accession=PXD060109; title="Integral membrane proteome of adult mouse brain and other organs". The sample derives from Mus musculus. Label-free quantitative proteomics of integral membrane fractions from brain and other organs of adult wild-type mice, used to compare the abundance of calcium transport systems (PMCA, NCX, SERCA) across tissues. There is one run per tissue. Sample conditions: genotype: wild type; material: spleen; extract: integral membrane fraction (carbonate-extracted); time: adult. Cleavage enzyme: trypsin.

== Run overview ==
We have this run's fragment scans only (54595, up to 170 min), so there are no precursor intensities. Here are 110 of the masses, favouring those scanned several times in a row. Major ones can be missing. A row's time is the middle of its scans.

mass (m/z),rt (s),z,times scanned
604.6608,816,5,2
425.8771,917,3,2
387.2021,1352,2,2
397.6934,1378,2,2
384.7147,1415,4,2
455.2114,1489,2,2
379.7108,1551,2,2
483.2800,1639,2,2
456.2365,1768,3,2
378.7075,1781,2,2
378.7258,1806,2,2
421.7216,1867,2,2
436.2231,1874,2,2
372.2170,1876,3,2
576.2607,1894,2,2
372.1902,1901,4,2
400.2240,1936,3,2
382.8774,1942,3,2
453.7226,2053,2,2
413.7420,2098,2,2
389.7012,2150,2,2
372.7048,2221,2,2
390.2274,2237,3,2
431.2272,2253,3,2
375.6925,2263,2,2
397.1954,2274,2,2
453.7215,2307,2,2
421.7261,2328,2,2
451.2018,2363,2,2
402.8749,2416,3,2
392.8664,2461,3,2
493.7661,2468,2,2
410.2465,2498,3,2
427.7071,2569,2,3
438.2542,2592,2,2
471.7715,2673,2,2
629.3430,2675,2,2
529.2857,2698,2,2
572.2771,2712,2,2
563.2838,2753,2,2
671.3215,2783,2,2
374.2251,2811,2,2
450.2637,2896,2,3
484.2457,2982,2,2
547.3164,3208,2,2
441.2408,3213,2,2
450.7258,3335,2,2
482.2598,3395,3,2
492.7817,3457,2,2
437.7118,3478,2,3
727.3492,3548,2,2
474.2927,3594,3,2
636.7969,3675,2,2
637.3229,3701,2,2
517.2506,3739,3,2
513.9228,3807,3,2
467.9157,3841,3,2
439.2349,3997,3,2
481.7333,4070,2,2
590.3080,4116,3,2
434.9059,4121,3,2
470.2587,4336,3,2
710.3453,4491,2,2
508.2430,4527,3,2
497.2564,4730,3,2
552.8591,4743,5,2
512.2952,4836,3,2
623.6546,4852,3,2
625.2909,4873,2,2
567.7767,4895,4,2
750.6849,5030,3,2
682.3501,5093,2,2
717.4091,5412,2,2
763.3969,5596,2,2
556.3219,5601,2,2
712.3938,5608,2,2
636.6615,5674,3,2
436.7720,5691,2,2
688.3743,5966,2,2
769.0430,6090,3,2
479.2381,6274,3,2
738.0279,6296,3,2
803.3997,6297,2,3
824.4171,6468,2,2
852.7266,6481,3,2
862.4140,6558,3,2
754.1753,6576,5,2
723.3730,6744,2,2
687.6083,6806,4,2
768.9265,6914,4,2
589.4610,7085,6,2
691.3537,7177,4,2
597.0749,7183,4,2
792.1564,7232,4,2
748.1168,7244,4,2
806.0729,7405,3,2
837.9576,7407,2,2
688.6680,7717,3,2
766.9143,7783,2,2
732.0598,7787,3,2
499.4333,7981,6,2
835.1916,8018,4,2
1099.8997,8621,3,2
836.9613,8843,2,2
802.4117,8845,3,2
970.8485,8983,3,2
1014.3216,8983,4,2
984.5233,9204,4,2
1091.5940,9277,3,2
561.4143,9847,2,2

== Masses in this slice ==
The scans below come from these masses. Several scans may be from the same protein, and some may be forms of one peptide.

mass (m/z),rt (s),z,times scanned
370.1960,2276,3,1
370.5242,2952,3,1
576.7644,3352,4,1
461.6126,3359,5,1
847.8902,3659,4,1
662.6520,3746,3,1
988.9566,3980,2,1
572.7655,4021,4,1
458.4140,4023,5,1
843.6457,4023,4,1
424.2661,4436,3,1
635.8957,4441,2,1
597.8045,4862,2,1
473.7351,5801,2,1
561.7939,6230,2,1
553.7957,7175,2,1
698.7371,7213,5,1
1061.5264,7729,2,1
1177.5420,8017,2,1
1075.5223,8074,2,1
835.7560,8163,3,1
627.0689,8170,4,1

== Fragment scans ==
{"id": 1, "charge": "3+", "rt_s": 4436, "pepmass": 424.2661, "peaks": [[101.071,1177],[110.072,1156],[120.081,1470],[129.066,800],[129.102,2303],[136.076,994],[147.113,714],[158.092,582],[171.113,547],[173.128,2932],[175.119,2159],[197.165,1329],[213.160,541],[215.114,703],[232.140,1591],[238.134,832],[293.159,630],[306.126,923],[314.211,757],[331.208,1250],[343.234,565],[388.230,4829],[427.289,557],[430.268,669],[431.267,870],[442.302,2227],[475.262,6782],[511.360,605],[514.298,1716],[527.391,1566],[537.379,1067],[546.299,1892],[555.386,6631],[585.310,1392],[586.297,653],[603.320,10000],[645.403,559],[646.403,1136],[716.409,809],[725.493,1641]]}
Best candidate: KTLVLIGASGVGR (confidence 99%)
Source protein: 55 kDa erythrocyte membrane protein (Mpp1, P70290)
Explained peaks: y1 175.119 | y2 232.140 | y3 331.208 | y4 388.230 | y5 475.262 | y5(2+) 238.134 | y6 546.299 | y7 603.320 | y8 716.409 | b3 343.234 | b4 442.302 | b5 555.386 | b7 725.493 | y1-NH3 158.092 | y2-NH3 215.114 | y7-H2O 585.310 | y7-NH3 586.297 | y7-H2O(2+) 293.159 | b5-H2O 537.379 | a5 527.391 | internal GA-CO 101.071 | internal GA 129.066 | internal IG 171.113 | internal LV 213.160 | internal TLVL 427.289

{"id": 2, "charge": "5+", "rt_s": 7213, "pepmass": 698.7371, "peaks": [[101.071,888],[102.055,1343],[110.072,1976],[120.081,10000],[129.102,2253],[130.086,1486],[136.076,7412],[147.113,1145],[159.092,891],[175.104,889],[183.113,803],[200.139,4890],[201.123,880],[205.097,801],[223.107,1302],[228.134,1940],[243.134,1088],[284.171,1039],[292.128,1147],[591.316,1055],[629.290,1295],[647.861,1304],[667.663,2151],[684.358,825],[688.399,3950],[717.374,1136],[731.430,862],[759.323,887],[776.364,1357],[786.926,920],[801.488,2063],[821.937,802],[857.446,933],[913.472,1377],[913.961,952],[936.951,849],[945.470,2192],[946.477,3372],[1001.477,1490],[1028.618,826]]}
Best candidate: NISANEFLEFGSYQGNM(+15.99)FGTKFETVHQIHK (confidence 60%)
Source protein: 55 kDa erythrocyte membrane protein (Mpp1, P70290), if the peptide is right
Explained peaks: y1 147.113 | y2 284.171 | y16(2+) 945.470 | b2 228.134 | b6 629.290 | b7 776.364 | y1-H2O 129.102 | y1-NH3 130.086 | y16-CH4SO(2+) 913.472 | y16-NH3(2+) 936.951 | b7-NH3 759.323 | a2 200.139 | internal IS-H2O 183.113 | internal IS 201.123 | internal FG 205.097 | internal LE 243.134 | internal YQ 292.128 | Imm-Q 101.071 | Imm-E 102.055 | Imm-H 110.072 | Imm-F 120.081 | Imm-Y 136.076

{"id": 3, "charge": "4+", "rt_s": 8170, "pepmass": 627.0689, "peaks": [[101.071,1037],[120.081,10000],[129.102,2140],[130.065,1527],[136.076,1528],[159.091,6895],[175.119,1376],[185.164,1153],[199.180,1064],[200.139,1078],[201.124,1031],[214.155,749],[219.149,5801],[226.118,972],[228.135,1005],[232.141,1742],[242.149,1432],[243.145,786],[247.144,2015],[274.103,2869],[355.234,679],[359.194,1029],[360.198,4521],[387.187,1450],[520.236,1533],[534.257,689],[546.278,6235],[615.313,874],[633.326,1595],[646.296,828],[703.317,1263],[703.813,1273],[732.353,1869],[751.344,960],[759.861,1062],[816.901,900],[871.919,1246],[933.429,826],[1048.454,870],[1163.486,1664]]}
Best candidate: FVTGDIIQIINKDDSNWWQGR (confidence 99%)
Source protein: 55 kDa erythrocyte membrane protein (Mpp1, P70290)
Explained peaks: y1 175.119 | y2 232.141 | y3 360.198 | y4 546.278 | y5 732.353 | y7 933.429 | y8 1048.454 | y9 1163.486 | y10(2+) 646.296 | y11(2+) 703.317 | y12(2+) 759.861 | b2 247.144 | b5 520.236 | b6 633.326 | y12-NH3(2+) 751.344 | y14-NH3(2+) 871.919 | b6-H2O 615.313 | a2 219.149 | internal IN-CO 200.139 | internal VT 201.124 | internal IQ-CO 214.155 | internal IN 228.135 | internal IQ 242.149 | internal NK 243.145 | internal TGD 274.103 | internal IIQ 355.234 | internal TGDI 387.187 | Imm-Q 101.071 | Imm-F 120.081 | Imm-W 159.091 | y11(2+) 13C 703.813

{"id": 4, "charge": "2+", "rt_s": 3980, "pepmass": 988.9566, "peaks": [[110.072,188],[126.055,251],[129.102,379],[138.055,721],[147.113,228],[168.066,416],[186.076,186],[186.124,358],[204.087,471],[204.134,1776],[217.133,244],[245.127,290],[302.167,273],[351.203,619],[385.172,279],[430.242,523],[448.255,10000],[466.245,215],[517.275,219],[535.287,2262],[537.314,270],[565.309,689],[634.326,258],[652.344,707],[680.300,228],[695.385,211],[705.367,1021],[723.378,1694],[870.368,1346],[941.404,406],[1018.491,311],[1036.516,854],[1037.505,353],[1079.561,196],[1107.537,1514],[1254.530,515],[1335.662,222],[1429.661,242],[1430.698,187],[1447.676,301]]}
Best candidate: VASVAHSAPSEAPSC(+47.98)SPFGK (confidence 85%)
Source protein: 55 kDa erythrocyte membrane protein (Mpp1, P70290)
Explained peaks: y1 147.113 | y2 204.134 | y3 351.203 | y4 448.255 | y5 535.287 | y8 870.368 | y9 941.404 | y12 1254.530 | b6 565.309 | b7 652.344 | b8 723.378 | b12 1107.537 | y1-H2O 129.102 | y2-H2O 186.124 | y4-H2O 430.242 | y5-H2O 517.275 | b7-H2O 634.326 | b8-H2O 705.367 | b11-H2O 1018.491 | a6 537.314 | a8 695.385 | internal PF-CO 217.133 | internal PF 245.127 | internal APSE 385.172 | Imm-H 110.072

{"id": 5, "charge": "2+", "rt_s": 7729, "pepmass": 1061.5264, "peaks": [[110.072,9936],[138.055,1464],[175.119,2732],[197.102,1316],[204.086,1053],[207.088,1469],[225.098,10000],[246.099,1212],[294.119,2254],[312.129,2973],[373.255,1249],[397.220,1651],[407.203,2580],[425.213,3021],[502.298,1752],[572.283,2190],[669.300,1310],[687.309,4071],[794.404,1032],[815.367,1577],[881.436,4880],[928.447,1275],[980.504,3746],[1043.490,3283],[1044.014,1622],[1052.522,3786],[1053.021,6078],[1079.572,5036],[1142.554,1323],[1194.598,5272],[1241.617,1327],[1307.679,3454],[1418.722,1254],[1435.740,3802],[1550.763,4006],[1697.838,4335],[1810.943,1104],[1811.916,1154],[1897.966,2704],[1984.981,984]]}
Best candidate: HSSIFDQLDVVSYEEVVR (confidence 99%)
Source protein: 55 kDa erythrocyte membrane protein (Mpp1, P70290)
Explained peaks: y1 175.119 | y3 373.255 | y4 502.298 | y6 794.404 | y7 881.436 | y8 980.504 | y9 1079.572 | y10 1194.598 | y11 1307.679 | y12 1435.740 | y13 1550.763 | y14 1697.838 | y16 1897.966 | y17 1984.981 | b2 225.098 | b3 312.129 | b4 425.213 | b5 572.283 | b6 687.309 | b7 815.367 | b8 928.447 | b10 1142.554 | b11 1241.617 | y12-NH3 1418.722 | b2-H2O 207.088 | b3-H2O 294.119 | b4-H2O 407.203 | b6-H2O 669.300 | a2 197.102 | a4 397.220 | prec-H2O(2+) 1052.522 | prec-NH3(2+) 1053.021 | Imm-H 110.072

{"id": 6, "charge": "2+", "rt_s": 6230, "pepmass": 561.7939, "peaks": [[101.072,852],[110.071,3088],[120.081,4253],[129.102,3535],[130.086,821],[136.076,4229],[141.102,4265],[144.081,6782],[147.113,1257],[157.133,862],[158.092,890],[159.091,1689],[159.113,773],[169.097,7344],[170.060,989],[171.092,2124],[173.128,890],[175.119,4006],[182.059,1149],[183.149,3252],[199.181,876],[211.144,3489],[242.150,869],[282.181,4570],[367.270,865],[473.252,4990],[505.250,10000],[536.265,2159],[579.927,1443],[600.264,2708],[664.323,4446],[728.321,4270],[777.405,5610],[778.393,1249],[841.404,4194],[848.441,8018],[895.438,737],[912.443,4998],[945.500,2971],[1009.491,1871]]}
Best candidate: LPALQM(+15.99)FMR (confidence 70%) or LPALQMFM(+15.99)R (confidence 25%)
Positional isomers that this scan does not fully resolve.
Source protein: 55 kDa erythrocyte membrane protein (Mpp1, P70290)
Explained peaks (first sequence): y1 175.119 | y4 600.264 | y5 728.321 | y6 841.404 | y7 912.443 | y8 1009.491 | y8(2+) 505.250 | b2 211.144 | b3 282.181 | y1-NH3 158.092 | y4-CH4SO 536.265 | y5-CH4SO 664.323 | y6-CH4SO 777.405 | y7-CH4SO 848.441 | y8-CH4SO 945.500 | y8-CH4SO(2+) 473.252 | a2 183.149 | Imm-Q 101.072 | Imm-F 120.081

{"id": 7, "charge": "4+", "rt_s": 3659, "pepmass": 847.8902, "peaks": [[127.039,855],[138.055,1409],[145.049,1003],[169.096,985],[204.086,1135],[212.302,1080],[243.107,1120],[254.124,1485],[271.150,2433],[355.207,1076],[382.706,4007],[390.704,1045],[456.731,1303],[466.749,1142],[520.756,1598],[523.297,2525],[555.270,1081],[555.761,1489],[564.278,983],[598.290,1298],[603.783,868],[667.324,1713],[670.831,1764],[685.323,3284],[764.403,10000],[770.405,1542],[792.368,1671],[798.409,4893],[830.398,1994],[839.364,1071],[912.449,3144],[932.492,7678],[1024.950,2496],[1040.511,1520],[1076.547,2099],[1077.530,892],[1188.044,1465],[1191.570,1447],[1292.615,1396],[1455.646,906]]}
Best candidate: NRPETSLNQSNVTTEDM(+15.99)YTN(+0.98)GSPAPGSPAHAK (confidence 85%)
Source protein: 55 kDa erythrocyte membrane protein (Mpp1, P70290)
Explained peaks: y3 355.207 | y5 523.297 | y8 764.403 | y8(2+) 382.706 | y10 932.492 | y10(2+) 466.749 | y12 1076.547 | y13 1191.570 | y14 1292.615 | y20(2+) 1024.950 | b2 271.150 | b5 598.290 | b6 685.323 | b7 798.409 | b8 912.449 | b8(2+) 456.731 | b9 1040.511 | b9(2+) 520.756 | b10(2+) 564.278 | b12(2+) 670.831 | b2-NH3 254.124 | b7-H2O(2+) 390.704 | b10-H2O(2+) 555.270 | b10-NH3(2+) 555.761 | internal PA 169.096 | internal NQ 243.107

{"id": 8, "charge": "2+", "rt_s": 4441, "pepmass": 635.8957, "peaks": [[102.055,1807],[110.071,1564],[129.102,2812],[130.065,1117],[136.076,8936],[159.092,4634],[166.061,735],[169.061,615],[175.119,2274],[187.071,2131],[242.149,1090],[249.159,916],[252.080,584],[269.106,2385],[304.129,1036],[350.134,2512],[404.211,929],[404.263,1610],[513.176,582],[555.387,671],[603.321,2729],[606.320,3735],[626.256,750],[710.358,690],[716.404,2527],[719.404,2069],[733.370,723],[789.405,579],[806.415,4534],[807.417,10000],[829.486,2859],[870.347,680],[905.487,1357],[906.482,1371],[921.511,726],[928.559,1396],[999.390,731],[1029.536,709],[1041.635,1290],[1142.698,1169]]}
Same neutral mass as scan 1, at another charge and at about the same time. Shared peaks include scan 1's b5, y1, y7 and y8.
Best candidate: KTLVLIGASGVGR (confidence 99%)
Source protein: 55 kDa erythrocyte membrane protein (Mpp1, P70290)
Explained peaks: y1 175.119 | y7 603.321 | y8 716.404 | y9 829.486 | y10 928.559 | y11 1041.635 | y12 1142.698 | b5 555.387

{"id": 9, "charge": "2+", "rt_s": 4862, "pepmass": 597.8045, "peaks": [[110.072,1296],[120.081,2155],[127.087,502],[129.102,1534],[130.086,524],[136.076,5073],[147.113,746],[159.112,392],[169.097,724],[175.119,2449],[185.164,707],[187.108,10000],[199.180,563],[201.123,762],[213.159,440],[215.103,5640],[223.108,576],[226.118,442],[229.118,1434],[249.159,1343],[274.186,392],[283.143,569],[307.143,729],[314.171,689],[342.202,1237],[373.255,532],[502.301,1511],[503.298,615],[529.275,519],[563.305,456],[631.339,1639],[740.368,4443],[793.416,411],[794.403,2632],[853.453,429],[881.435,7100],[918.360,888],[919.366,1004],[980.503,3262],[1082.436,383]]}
Against scan 5, the neutral mass is about 927.44 Da lighter. Shared peaks include that scan's y1, y3, y4, y6, y7 and y8. Shifted by that mass: scan 5's b10 to 215.103 (b2 here), b11 to 314.171 (b3 here).
Best candidate: DVVSYEEVVR (confidence 99%)
Source protein: 55 kDa erythrocyte membrane protein (Mpp1, P70290)
Explained peaks: y1 175.119 | y2 274.186 | y3 373.255 | y4 502.301 | y5 631.339 | y6 794.403 | y7 881.435 | y8 980.503 | b2 215.103 | b3 314.171 | a2 187.108 | internal EV-CO 201.123 | internal EV 229.118 | Imm-Y 136.076

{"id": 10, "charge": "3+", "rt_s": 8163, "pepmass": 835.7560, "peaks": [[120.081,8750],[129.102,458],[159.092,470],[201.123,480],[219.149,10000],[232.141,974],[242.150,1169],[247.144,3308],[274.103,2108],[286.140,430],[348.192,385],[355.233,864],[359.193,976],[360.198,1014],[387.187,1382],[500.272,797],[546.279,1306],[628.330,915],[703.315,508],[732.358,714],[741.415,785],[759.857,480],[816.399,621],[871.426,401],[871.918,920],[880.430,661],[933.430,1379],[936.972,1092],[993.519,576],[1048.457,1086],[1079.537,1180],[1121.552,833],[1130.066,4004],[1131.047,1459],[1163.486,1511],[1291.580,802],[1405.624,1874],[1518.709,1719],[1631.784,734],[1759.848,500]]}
The same neutral mass as scan 3, in a different charge state and at about the same time. Shared peaks include that scan's y3, y4, y5, y7, y8, y9, y11(2+) and y12(2+).
Best candidate: FVTGDIIQIINKDDSNWWQGR (confidence 99%)
Source protein: 55 kDa erythrocyte membrane protein (Mpp1, P70290)
Explained peaks: y2 232.141 | y3 360.198 | y4 546.279 | y5 732.358 | y7 933.430 | y8 1048.457 | y9 1163.486 | y10 1291.580 | y11 1405.624 | y11(2+) 703.315 | y12 1518.709 | y12(2+) 759.857 | y13 1631.784 | y13(2+) 816.399 | y14 1759.848 | y14(2+) 880.430 | y15(2+) 936.972 | y16(2+) 993.519 | y18(2+) 1079.537 | y19(2+) 1130.066 | b2 247.144 | b3 348.192 | y14-H2O(2+) 871.426 | y14-NH3(2+) 871.918 | y19-NH3(2+) 1121.552 | a2 219.149 | internal VT 201.123 | internal IQ 242.150 | internal TGD 274.103 | internal GDI 286.140 | internal IIQ 355.233 | internal TGDI 387.187 | Imm-F 120.081 | Imm-W 159.092

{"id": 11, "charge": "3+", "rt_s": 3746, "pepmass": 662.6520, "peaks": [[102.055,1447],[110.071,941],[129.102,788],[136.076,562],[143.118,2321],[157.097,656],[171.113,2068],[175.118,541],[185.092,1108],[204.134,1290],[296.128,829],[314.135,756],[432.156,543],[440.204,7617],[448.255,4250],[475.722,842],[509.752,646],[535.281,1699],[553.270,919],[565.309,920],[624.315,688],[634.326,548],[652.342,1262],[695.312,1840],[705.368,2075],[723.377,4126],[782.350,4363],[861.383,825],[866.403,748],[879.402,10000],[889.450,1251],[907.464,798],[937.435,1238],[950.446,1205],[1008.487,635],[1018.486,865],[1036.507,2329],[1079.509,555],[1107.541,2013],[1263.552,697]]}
Compared with scan 4, the neutral mass is about 9.04 Da heavier. Shared peaks include scan 4's b6, b7, b8, b12, y2, y4 and y5. Shifted by that mass: scan 4's y8 to 879.402, y9 to 950.446.
Best candidate: VASVAHSAPSEAPSC(+57.02)SPFGK (confidence 99%)
Source protein: 55 kDa erythrocyte membrane protein (Mpp1, P70290)
Explained peaks: y2 204.134 | y4 448.255 | y5 535.281 | y6 695.312 | y7 782.350 | y8 879.402 | y8(2+) 440.204 | y9 950.446 | y9(2+) 475.722 | b2 171.113 | b6 565.309 | b7 652.342 | b8 723.377 | b10 907.464 | b11 1036.507 | b12 1107.541 | y1-H2O 129.102 | y8-H2O 861.383 | b7-H2O 634.326 | b8-H2O 705.368 | b10-H2O 889.450 | b11-H2O 1018.486 | b11-H2O(2+) 509.752 | a2 143.118 | internal PS-CO 157.097 | internal PS 185.092 | internal PSE 314.135 | internal PSC(+57.02)S 432.156 | Imm-E 102.055 | Imm-H 110.071

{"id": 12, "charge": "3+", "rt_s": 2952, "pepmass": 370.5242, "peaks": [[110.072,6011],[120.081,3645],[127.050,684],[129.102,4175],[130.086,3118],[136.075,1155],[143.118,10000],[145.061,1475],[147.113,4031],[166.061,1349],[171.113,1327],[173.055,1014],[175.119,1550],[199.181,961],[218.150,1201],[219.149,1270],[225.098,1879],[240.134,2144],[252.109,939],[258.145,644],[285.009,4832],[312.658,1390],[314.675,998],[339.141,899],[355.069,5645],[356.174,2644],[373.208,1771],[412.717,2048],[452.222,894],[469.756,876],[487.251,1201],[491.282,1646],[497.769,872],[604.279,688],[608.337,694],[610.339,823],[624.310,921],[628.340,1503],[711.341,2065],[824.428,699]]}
Best candidate: N(+0.98)GLLSHNPEK (confidence 99%)
Source protein: 55 kDa erythrocyte membrane protein (Mpp1, P70290)
Explained peaks: y1 147.113 | y3 373.208 | y4 487.251 | y5 624.310 | y5(2+) 312.658 | y6 711.341 | y6(2+) 356.174 | y7 824.428 | y7(2+) 412.717 | y9(2+) 497.769 | b2 173.055 | y1-H2O 129.102 | y1-NH3 130.086 | a2 145.061 | a3 258.145 | internal SHN 339.141 | internal LSHN 452.222 | Imm-H 110.072

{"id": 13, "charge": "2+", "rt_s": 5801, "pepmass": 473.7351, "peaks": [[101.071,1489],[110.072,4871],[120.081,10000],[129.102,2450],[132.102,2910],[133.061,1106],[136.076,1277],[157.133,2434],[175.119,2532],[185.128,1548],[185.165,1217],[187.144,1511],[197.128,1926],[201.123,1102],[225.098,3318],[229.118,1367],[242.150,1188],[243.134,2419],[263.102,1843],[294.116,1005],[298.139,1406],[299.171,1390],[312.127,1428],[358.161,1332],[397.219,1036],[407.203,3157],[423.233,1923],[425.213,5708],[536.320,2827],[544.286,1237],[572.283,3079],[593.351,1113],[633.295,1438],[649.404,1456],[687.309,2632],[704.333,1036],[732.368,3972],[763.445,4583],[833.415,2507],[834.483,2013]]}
Against scan 5, this peptide measures about 1175.58 Da lighter. Shared peaks include scan 5's b2, b3, b4, b5 and b6. Shifted by that mass: scan 5's y11 to 132.102 (y1 here).
Best candidate: HSSIFDQL (confidence 99%)
Source protein: 55 kDa erythrocyte membrane protein (Mpp1, P70290)
Explained peaks: y1 132.102 | b2 225.098 | b3 312.127 | b4 425.213 | b5 572.283 | b6 687.309 | y2-H2O 242.150 | y2-NH3 243.134 | y3-NH3 358.161 | b3-H2O 294.116 | b4-H2O 407.203 | a4 397.219 | a5 544.286 | internal SI 201.123 | internal FD 263.102 | Imm-Q 101.071 | Imm-H 110.072 | Imm-F 120.081

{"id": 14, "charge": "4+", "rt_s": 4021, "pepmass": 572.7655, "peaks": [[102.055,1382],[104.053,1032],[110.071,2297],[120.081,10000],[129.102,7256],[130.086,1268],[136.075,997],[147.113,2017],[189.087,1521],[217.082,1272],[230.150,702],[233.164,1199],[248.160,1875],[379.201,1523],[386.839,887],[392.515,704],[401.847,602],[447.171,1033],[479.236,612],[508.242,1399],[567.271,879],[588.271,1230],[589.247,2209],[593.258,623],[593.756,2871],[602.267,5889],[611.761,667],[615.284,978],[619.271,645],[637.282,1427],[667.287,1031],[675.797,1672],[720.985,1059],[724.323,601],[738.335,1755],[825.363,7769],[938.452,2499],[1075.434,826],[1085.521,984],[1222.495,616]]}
Best candidate: KSEEDGKEYHFISTEEMTK (confidence 99%)
Source protein: 55 kDa erythrocyte membrane protein (Mpp1, P70290)
Explained peaks: y1 147.113 | y2 248.160 | y3 379.201 | y4 508.242 | y5 637.282 | y6 738.335 | y7 825.363 | y8 938.452 | y9 1085.521 | y14(3+) 567.271 | b5 589.247 | b10(2+) 602.267 | b10(3+) 401.847 | b11(2+) 675.797 | y1-H2O 129.102 | y1-NH3 130.086 | y2-H2O 230.150 | y5-H2O 619.271 | b10-H2O(2+) 593.258 | b10-NH3(2+) 593.756 | b11-NH3(2+) 667.287 | internal ST 189.087 | internal SE 217.082 | internal STEE 447.171 | Imm-E 102.055 | Imm-M 104.053 | Imm-H 110.071 | Imm-F 120.081 | Imm-Y 136.075

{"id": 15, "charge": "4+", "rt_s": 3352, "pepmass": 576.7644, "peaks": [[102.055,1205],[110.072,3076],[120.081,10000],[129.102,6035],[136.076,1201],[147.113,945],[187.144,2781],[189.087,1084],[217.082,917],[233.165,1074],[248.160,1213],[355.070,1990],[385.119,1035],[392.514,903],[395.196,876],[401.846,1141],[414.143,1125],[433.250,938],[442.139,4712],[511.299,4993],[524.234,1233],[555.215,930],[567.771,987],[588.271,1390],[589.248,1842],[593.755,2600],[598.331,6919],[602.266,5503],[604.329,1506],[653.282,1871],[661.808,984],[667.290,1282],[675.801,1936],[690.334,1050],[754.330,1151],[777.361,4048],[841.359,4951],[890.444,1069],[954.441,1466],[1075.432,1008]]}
Relative to scan 14, the neutral mass is about 16.00 Da heavier. The peaks in common include scan 14's b5, b10(2+), b10(3+), b11(2+), y1 and y2. Moved by the same mass: scan 14's y3 to 395.196, y4 to 524.234, y5 to 653.282, y6 to 754.330, y7 to 841.359.
Best candidate: KSEEDGKEYHFISTEEM(+15.99)TK (confidence 99%)
Source protein: 55 kDa erythrocyte membrane protein (Mpp1, P70290)
Explained peaks: y1 147.113 | y2 248.160 | y3 395.196 | y4 524.234 | y5 653.282 | y6 754.330 | y7 841.359 | y8 954.441 | b5 589.248 | b10(2+) 602.266 | b10(3+) 401.846 | b11(2+) 675.801 | y1-H2O 129.102 | y6-CH4SO 690.334 | y7-CH4SO 777.361 | y8-CH4SO 890.444 | b10-NH3(2+) 593.755 | b11-NH3(2+) 667.290 | internal ST 189.087 | internal SE 217.082 | Imm-E 102.055 | Imm-H 110.072 | Imm-F 120.081 | Imm-Y 136.076

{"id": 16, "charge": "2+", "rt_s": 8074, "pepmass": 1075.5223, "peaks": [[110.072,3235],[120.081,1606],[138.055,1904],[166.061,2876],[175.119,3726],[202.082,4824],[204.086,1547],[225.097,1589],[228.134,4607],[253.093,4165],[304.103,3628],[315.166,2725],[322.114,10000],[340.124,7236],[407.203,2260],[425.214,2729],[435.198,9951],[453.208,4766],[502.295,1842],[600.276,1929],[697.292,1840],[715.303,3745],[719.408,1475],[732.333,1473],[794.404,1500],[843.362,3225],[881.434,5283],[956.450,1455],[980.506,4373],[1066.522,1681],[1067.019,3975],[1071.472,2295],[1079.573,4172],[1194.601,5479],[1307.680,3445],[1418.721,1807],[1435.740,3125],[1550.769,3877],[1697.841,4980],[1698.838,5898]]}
Compared with scan 5, the neutral mass is about 27.99 Da heavier. Recurring here: scan 5's y7, y8, y9, y10, y11, y12, y13 and y14. Moved by the same mass: that scan's b2 to 253.093, b3 to 340.124, b4 to 453.208, b5 to 600.276, b6 to 715.303.
Best candidate: (+27.99)-HSSIFDQLDVVSYEEVVR (confidence 90%)
Source protein: 55 kDa erythrocyte membrane protein (Mpp1, P70290)
Explained peaks: y1 175.119 | y4 502.295 | y6 794.404 | y7 881.434 | y8 980.506 | y9 1079.573 | y10 1194.601 | y11 1307.680 | y12 1435.740 | y13 1550.769 | y14 1697.841 | b1 166.061 | b2 253.093 | b3 340.124 | b4 453.208 | b5 600.276 | b6 715.303 | b7 843.362 | b8 956.450 | b9 1071.472 | y12-NH3 1418.721 | b3-H2O 322.114 | b4-H2O 435.198 | b6-H2O 697.292 | a2 225.097 | a4 425.214 | prec-H2O(2+) 1066.522 | prec-NH3(2+) 1067.019 | Imm-H 110.072 | Imm-F 120.081 | y14 13C 1698.838

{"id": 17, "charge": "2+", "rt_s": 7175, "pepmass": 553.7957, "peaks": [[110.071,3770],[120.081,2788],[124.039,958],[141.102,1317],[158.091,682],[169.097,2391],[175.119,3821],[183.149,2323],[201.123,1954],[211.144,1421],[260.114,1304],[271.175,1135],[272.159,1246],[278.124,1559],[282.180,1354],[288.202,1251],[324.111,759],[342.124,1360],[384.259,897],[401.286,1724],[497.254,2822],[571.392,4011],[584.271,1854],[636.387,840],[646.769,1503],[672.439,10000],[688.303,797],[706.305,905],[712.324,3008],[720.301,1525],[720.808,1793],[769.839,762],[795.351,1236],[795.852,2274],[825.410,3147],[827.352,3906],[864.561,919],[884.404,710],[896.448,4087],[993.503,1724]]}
Best candidate: LPALQMFMR (confidence 99%)
Source protein: 55 kDa erythrocyte membrane protein (Mpp1, P70290)
Explained peaks: y1 175.119 | y4 584.271 | y5 712.324 | y6 825.410 | y7 896.448 | y8 993.503 | y8(2+) 497.254 | b2 211.144 | b3 282.180 | y1-NH3 158.091 | a2 183.149 | Imm-F 120.081
Probable second peptide in the scan: GM(+15.99)HPNKEEHESFVDINPLTGIILR (5+), giving y2 288.202 | b3 342.124 | y3 401.286 | y5 571.392 | y6 672.439

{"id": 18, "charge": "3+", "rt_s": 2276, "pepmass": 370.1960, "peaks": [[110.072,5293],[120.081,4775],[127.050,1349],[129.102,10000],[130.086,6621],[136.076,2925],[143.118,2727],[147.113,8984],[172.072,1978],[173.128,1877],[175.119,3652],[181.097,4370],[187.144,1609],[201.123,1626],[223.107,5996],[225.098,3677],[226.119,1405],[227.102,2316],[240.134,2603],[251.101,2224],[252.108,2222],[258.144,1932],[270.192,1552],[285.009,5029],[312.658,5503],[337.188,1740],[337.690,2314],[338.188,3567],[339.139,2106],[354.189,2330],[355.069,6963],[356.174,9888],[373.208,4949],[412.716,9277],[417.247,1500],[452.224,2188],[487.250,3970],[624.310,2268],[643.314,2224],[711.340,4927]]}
Compared with scan 12, the neutral mass is about 0.98 Da lighter. Recurring here: scan 12's y1, y3, y4, y5, y5(2+), y6, y6(2+) and y7(2+). Moved by the same mass: scan 12's b2 to 172.072.
Best candidate: NGLLSHNPEK (confidence 99%)
Source protein: 55 kDa erythrocyte membrane protein (Mpp1, P70290)
Explained peaks: y1 147.113 | y3 373.208 | y4 487.250 | y5 624.310 | y5(2+) 312.658 | y6 711.340 | y6(2+) 356.174 | y7(2+) 412.716 | b2 172.072 | y1-H2O 129.102 | y1-NH3 130.086 | y2-H2O 258.144 | internal LS-CO 173.128 | internal LS 201.123 | internal SH 225.098 | internal PE 227.102 | internal HN 252.108 | internal SHN 339.139 | internal LSHN 452.224 | Imm-H 110.072

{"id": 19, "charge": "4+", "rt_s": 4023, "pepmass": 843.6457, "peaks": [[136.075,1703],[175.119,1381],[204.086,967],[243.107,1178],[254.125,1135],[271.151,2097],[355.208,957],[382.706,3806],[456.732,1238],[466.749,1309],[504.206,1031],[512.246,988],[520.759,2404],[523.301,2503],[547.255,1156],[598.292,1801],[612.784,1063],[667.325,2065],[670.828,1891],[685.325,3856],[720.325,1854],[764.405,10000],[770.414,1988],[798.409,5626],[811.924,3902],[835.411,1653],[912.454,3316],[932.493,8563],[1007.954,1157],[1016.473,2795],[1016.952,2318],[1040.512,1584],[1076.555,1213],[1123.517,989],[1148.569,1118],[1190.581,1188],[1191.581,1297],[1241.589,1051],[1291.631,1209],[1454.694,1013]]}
Compared with scan 7, this peptide measures about 16.98 Da lighter. The peaks in common include scan 7's b12(2+), y3, y5, y8, y8(2+), y10, y10(2+) and y12.
Best candidate: NRPETSLNQSNVTTEDMYTNGSPAPGSPAHAK (confidence 99%)
Source protein: 55 kDa erythrocyte membrane protein (Mpp1, P70290)
Explained peaks: y3 355.208 | y5 523.301 | y8 764.405 | y8(2+) 382.706 | y10 932.493 | y10(2+) 466.749 | y12 1076.555 | y13 1190.581 | y14 1291.631 | y15 1454.694 | b2 271.151 | b5 598.292 | b6 685.325 | b7 798.409 | b8 912.454 | b8(2+) 456.732 | b9 1040.512 | b9(2+) 520.759 | b11 1241.589 | b12(2+) 670.828 | y20-NH3(2+) 1007.954 | b2-NH3 254.125 | b6-H2O 667.325 | b9-NH3(2+) 512.246 | b11-NH3(2+) 612.784 | a7 770.414 | internal NQ 243.107 | Imm-Y 136.075 | y13 13C 1191.581

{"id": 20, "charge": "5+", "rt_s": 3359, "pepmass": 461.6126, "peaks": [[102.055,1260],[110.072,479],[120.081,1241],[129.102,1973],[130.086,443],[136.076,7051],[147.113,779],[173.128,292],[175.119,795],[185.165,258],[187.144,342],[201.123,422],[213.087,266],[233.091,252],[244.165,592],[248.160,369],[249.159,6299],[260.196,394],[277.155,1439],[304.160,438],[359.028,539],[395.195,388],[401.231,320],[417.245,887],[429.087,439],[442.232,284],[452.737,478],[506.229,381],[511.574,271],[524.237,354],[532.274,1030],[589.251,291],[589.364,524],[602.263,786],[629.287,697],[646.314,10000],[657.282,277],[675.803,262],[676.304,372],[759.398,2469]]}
The same neutral mass as scan 15, at another charge and at about the same time. The peaks in common include that scan's b5, b10(2+), b11(2+), y1, y2, y3 and y4.
Best candidate: KSEEDGKEYHFISTEEM(+15.99)TK (confidence 90%)
Source protein: 55 kDa erythrocyte membrane protein (Mpp1, P70290)
Explained peaks: y1 147.113 | y2 248.160 | y3 395.195 | y4 524.237 | b5 589.251 | b10(2+) 602.263 | b11(2+) 675.803 | y1-H2O 129.102 | y1-NH3 130.086 | y4-H2O 506.229 | Imm-E 102.055 | Imm-H 110.072 | Imm-F 120.081 | Imm-Y 136.076 | b11(2+) 13C 676.304

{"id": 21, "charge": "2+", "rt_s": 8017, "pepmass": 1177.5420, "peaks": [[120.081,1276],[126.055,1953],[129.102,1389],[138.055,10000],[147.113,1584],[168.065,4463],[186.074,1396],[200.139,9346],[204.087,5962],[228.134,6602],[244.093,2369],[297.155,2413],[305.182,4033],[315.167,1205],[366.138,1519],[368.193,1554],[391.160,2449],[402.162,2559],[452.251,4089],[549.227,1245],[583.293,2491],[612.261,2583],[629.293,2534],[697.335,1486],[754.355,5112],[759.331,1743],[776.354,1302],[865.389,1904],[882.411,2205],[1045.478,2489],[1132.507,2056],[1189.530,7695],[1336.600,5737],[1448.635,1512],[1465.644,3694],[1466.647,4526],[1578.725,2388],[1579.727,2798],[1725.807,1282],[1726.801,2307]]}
Best candidate: NISANEFLEFGSYQGNMFGTK (confidence 99%)
Source protein: 55 kDa erythrocyte membrane protein (Mpp1, P70290)
Explained peaks: y1 147.113 | y3 305.182 | y4 452.251 | y5 583.293 | y6 697.335 | y7 754.355 | y8 882.411 | y9 1045.478 | y10 1132.507 | y11 1189.530 | y12 1336.600 | y13 1465.644 | y14 1578.725 | y15 1725.807 | b2 228.134 | b3 315.167 | b6 629.293 | b7 776.354 | y1-H2O 129.102 | y8-NH3 865.389 | b3-H2O 297.155 | b4-H2O 368.193 | b6-NH3 612.261 | b7-NH3 759.331 | a2 200.139 | internal NE 244.093 | internal NEF 391.160 | internal SANE 402.162 | Imm-F 120.081 | y13 13C 1466.647 | y14 13C 1579.727 | y15 13C 1726.801

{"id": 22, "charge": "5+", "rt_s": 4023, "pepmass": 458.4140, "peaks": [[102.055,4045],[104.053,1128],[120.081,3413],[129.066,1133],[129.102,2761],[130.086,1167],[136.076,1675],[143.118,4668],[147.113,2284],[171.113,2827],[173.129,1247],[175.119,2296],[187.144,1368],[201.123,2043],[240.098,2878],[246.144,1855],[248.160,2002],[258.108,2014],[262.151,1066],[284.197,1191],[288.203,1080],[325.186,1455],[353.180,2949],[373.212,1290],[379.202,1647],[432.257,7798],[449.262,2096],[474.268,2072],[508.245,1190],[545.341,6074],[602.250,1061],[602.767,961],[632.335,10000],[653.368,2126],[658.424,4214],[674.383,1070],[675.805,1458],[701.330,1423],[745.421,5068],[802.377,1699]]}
The same neutral mass as scan 14, at another charge and at about the same time. The peaks in common include that scan's b11(2+), y1, y2, y3 and y4.
Best candidate: KSEEDGKEYHFISTEEMTK (confidence 90%)
Source protein: 55 kDa erythrocyte membrane protein (Mpp1, P70290)
Explained peaks: y1 147.113 | y2 248.160 | y3 379.202 | y4 508.245 | b11(2+) 675.805 | y1-H2O 129.102 | y1-NH3 130.086 | Imm-E 102.055 | Imm-M 104.053 | Imm-F 120.081 | Imm-Y 136.076

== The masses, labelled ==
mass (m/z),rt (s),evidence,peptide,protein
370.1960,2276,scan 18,NGLLSHNPEK,Mpp1
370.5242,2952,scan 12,N(+0.98)GLLSHNPEK,Mpp1
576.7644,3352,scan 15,KSEEDGKEYHFISTEEM(+15.99)TK,Mpp1
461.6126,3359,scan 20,KSEEDGKEYHFISTEEM(+15.99)TK,Mpp1
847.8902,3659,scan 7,NRPETSLNQSNVTTEDM(+15.99)YTN(+0.98)GSPAPGSPAHAK,Mpp1
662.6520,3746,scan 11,VASVAHSAPSEAPSC(+57.02)SPFGK,Mpp1
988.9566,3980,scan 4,VASVAHSAPSEAPSC(+47.98)SPFGK,Mpp1
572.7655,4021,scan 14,KSEEDGKEYHFISTEEMTK,Mpp1
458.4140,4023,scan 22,KSEEDGKEYHFISTEEMTK,Mpp1
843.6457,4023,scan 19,NRPETSLNQSNVTTEDMYTNGSPAPGSPAHAK,Mpp1
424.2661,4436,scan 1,KTLVLIGASGVGR,Mpp1
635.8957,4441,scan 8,KTLVLIGASGVGR,Mpp1
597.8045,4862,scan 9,DVVSYEEVVR,Mpp1
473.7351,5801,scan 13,HSSIFDQL,Mpp1
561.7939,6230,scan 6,LPALQM(+15.99)FMR (site uncertain),Mpp1
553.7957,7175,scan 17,LPALQMFMR,Mpp1
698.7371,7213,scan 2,NISANEFLEFGSYQGNM(+15.99)FGTKFETVHQIHK (uncertain),"Mpp1, if the peptide is right"
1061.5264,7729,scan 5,HSSIFDQLDVVSYEEVVR,Mpp1
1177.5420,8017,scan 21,NISANEFLEFGSYQGNMFGTK,Mpp1
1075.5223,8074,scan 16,(+27.99)-HSSIFDQLDVVSYEEVVR,Mpp1
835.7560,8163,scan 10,FVTGDIIQIINKDDSNWWQGR,Mpp1
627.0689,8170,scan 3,FVTGDIIQIINKDDSNWWQGR,Mpp1

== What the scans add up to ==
- Scans 1, 3, 4, 5, 6, 7, 8, 9, 10, 11, 12, 13, 14, 15, 16, 17, 18, 19, 20, 21 and 22: 11 peptides of 55 kDa erythrocyte membrane protein (Mpp1, P70290). These scans cover residues 31-62, 156-164, 186-206, 228-247, 259-276, 283-295, 300-309 and 323-362 of its 466 residues. Scan 2 may belong here too.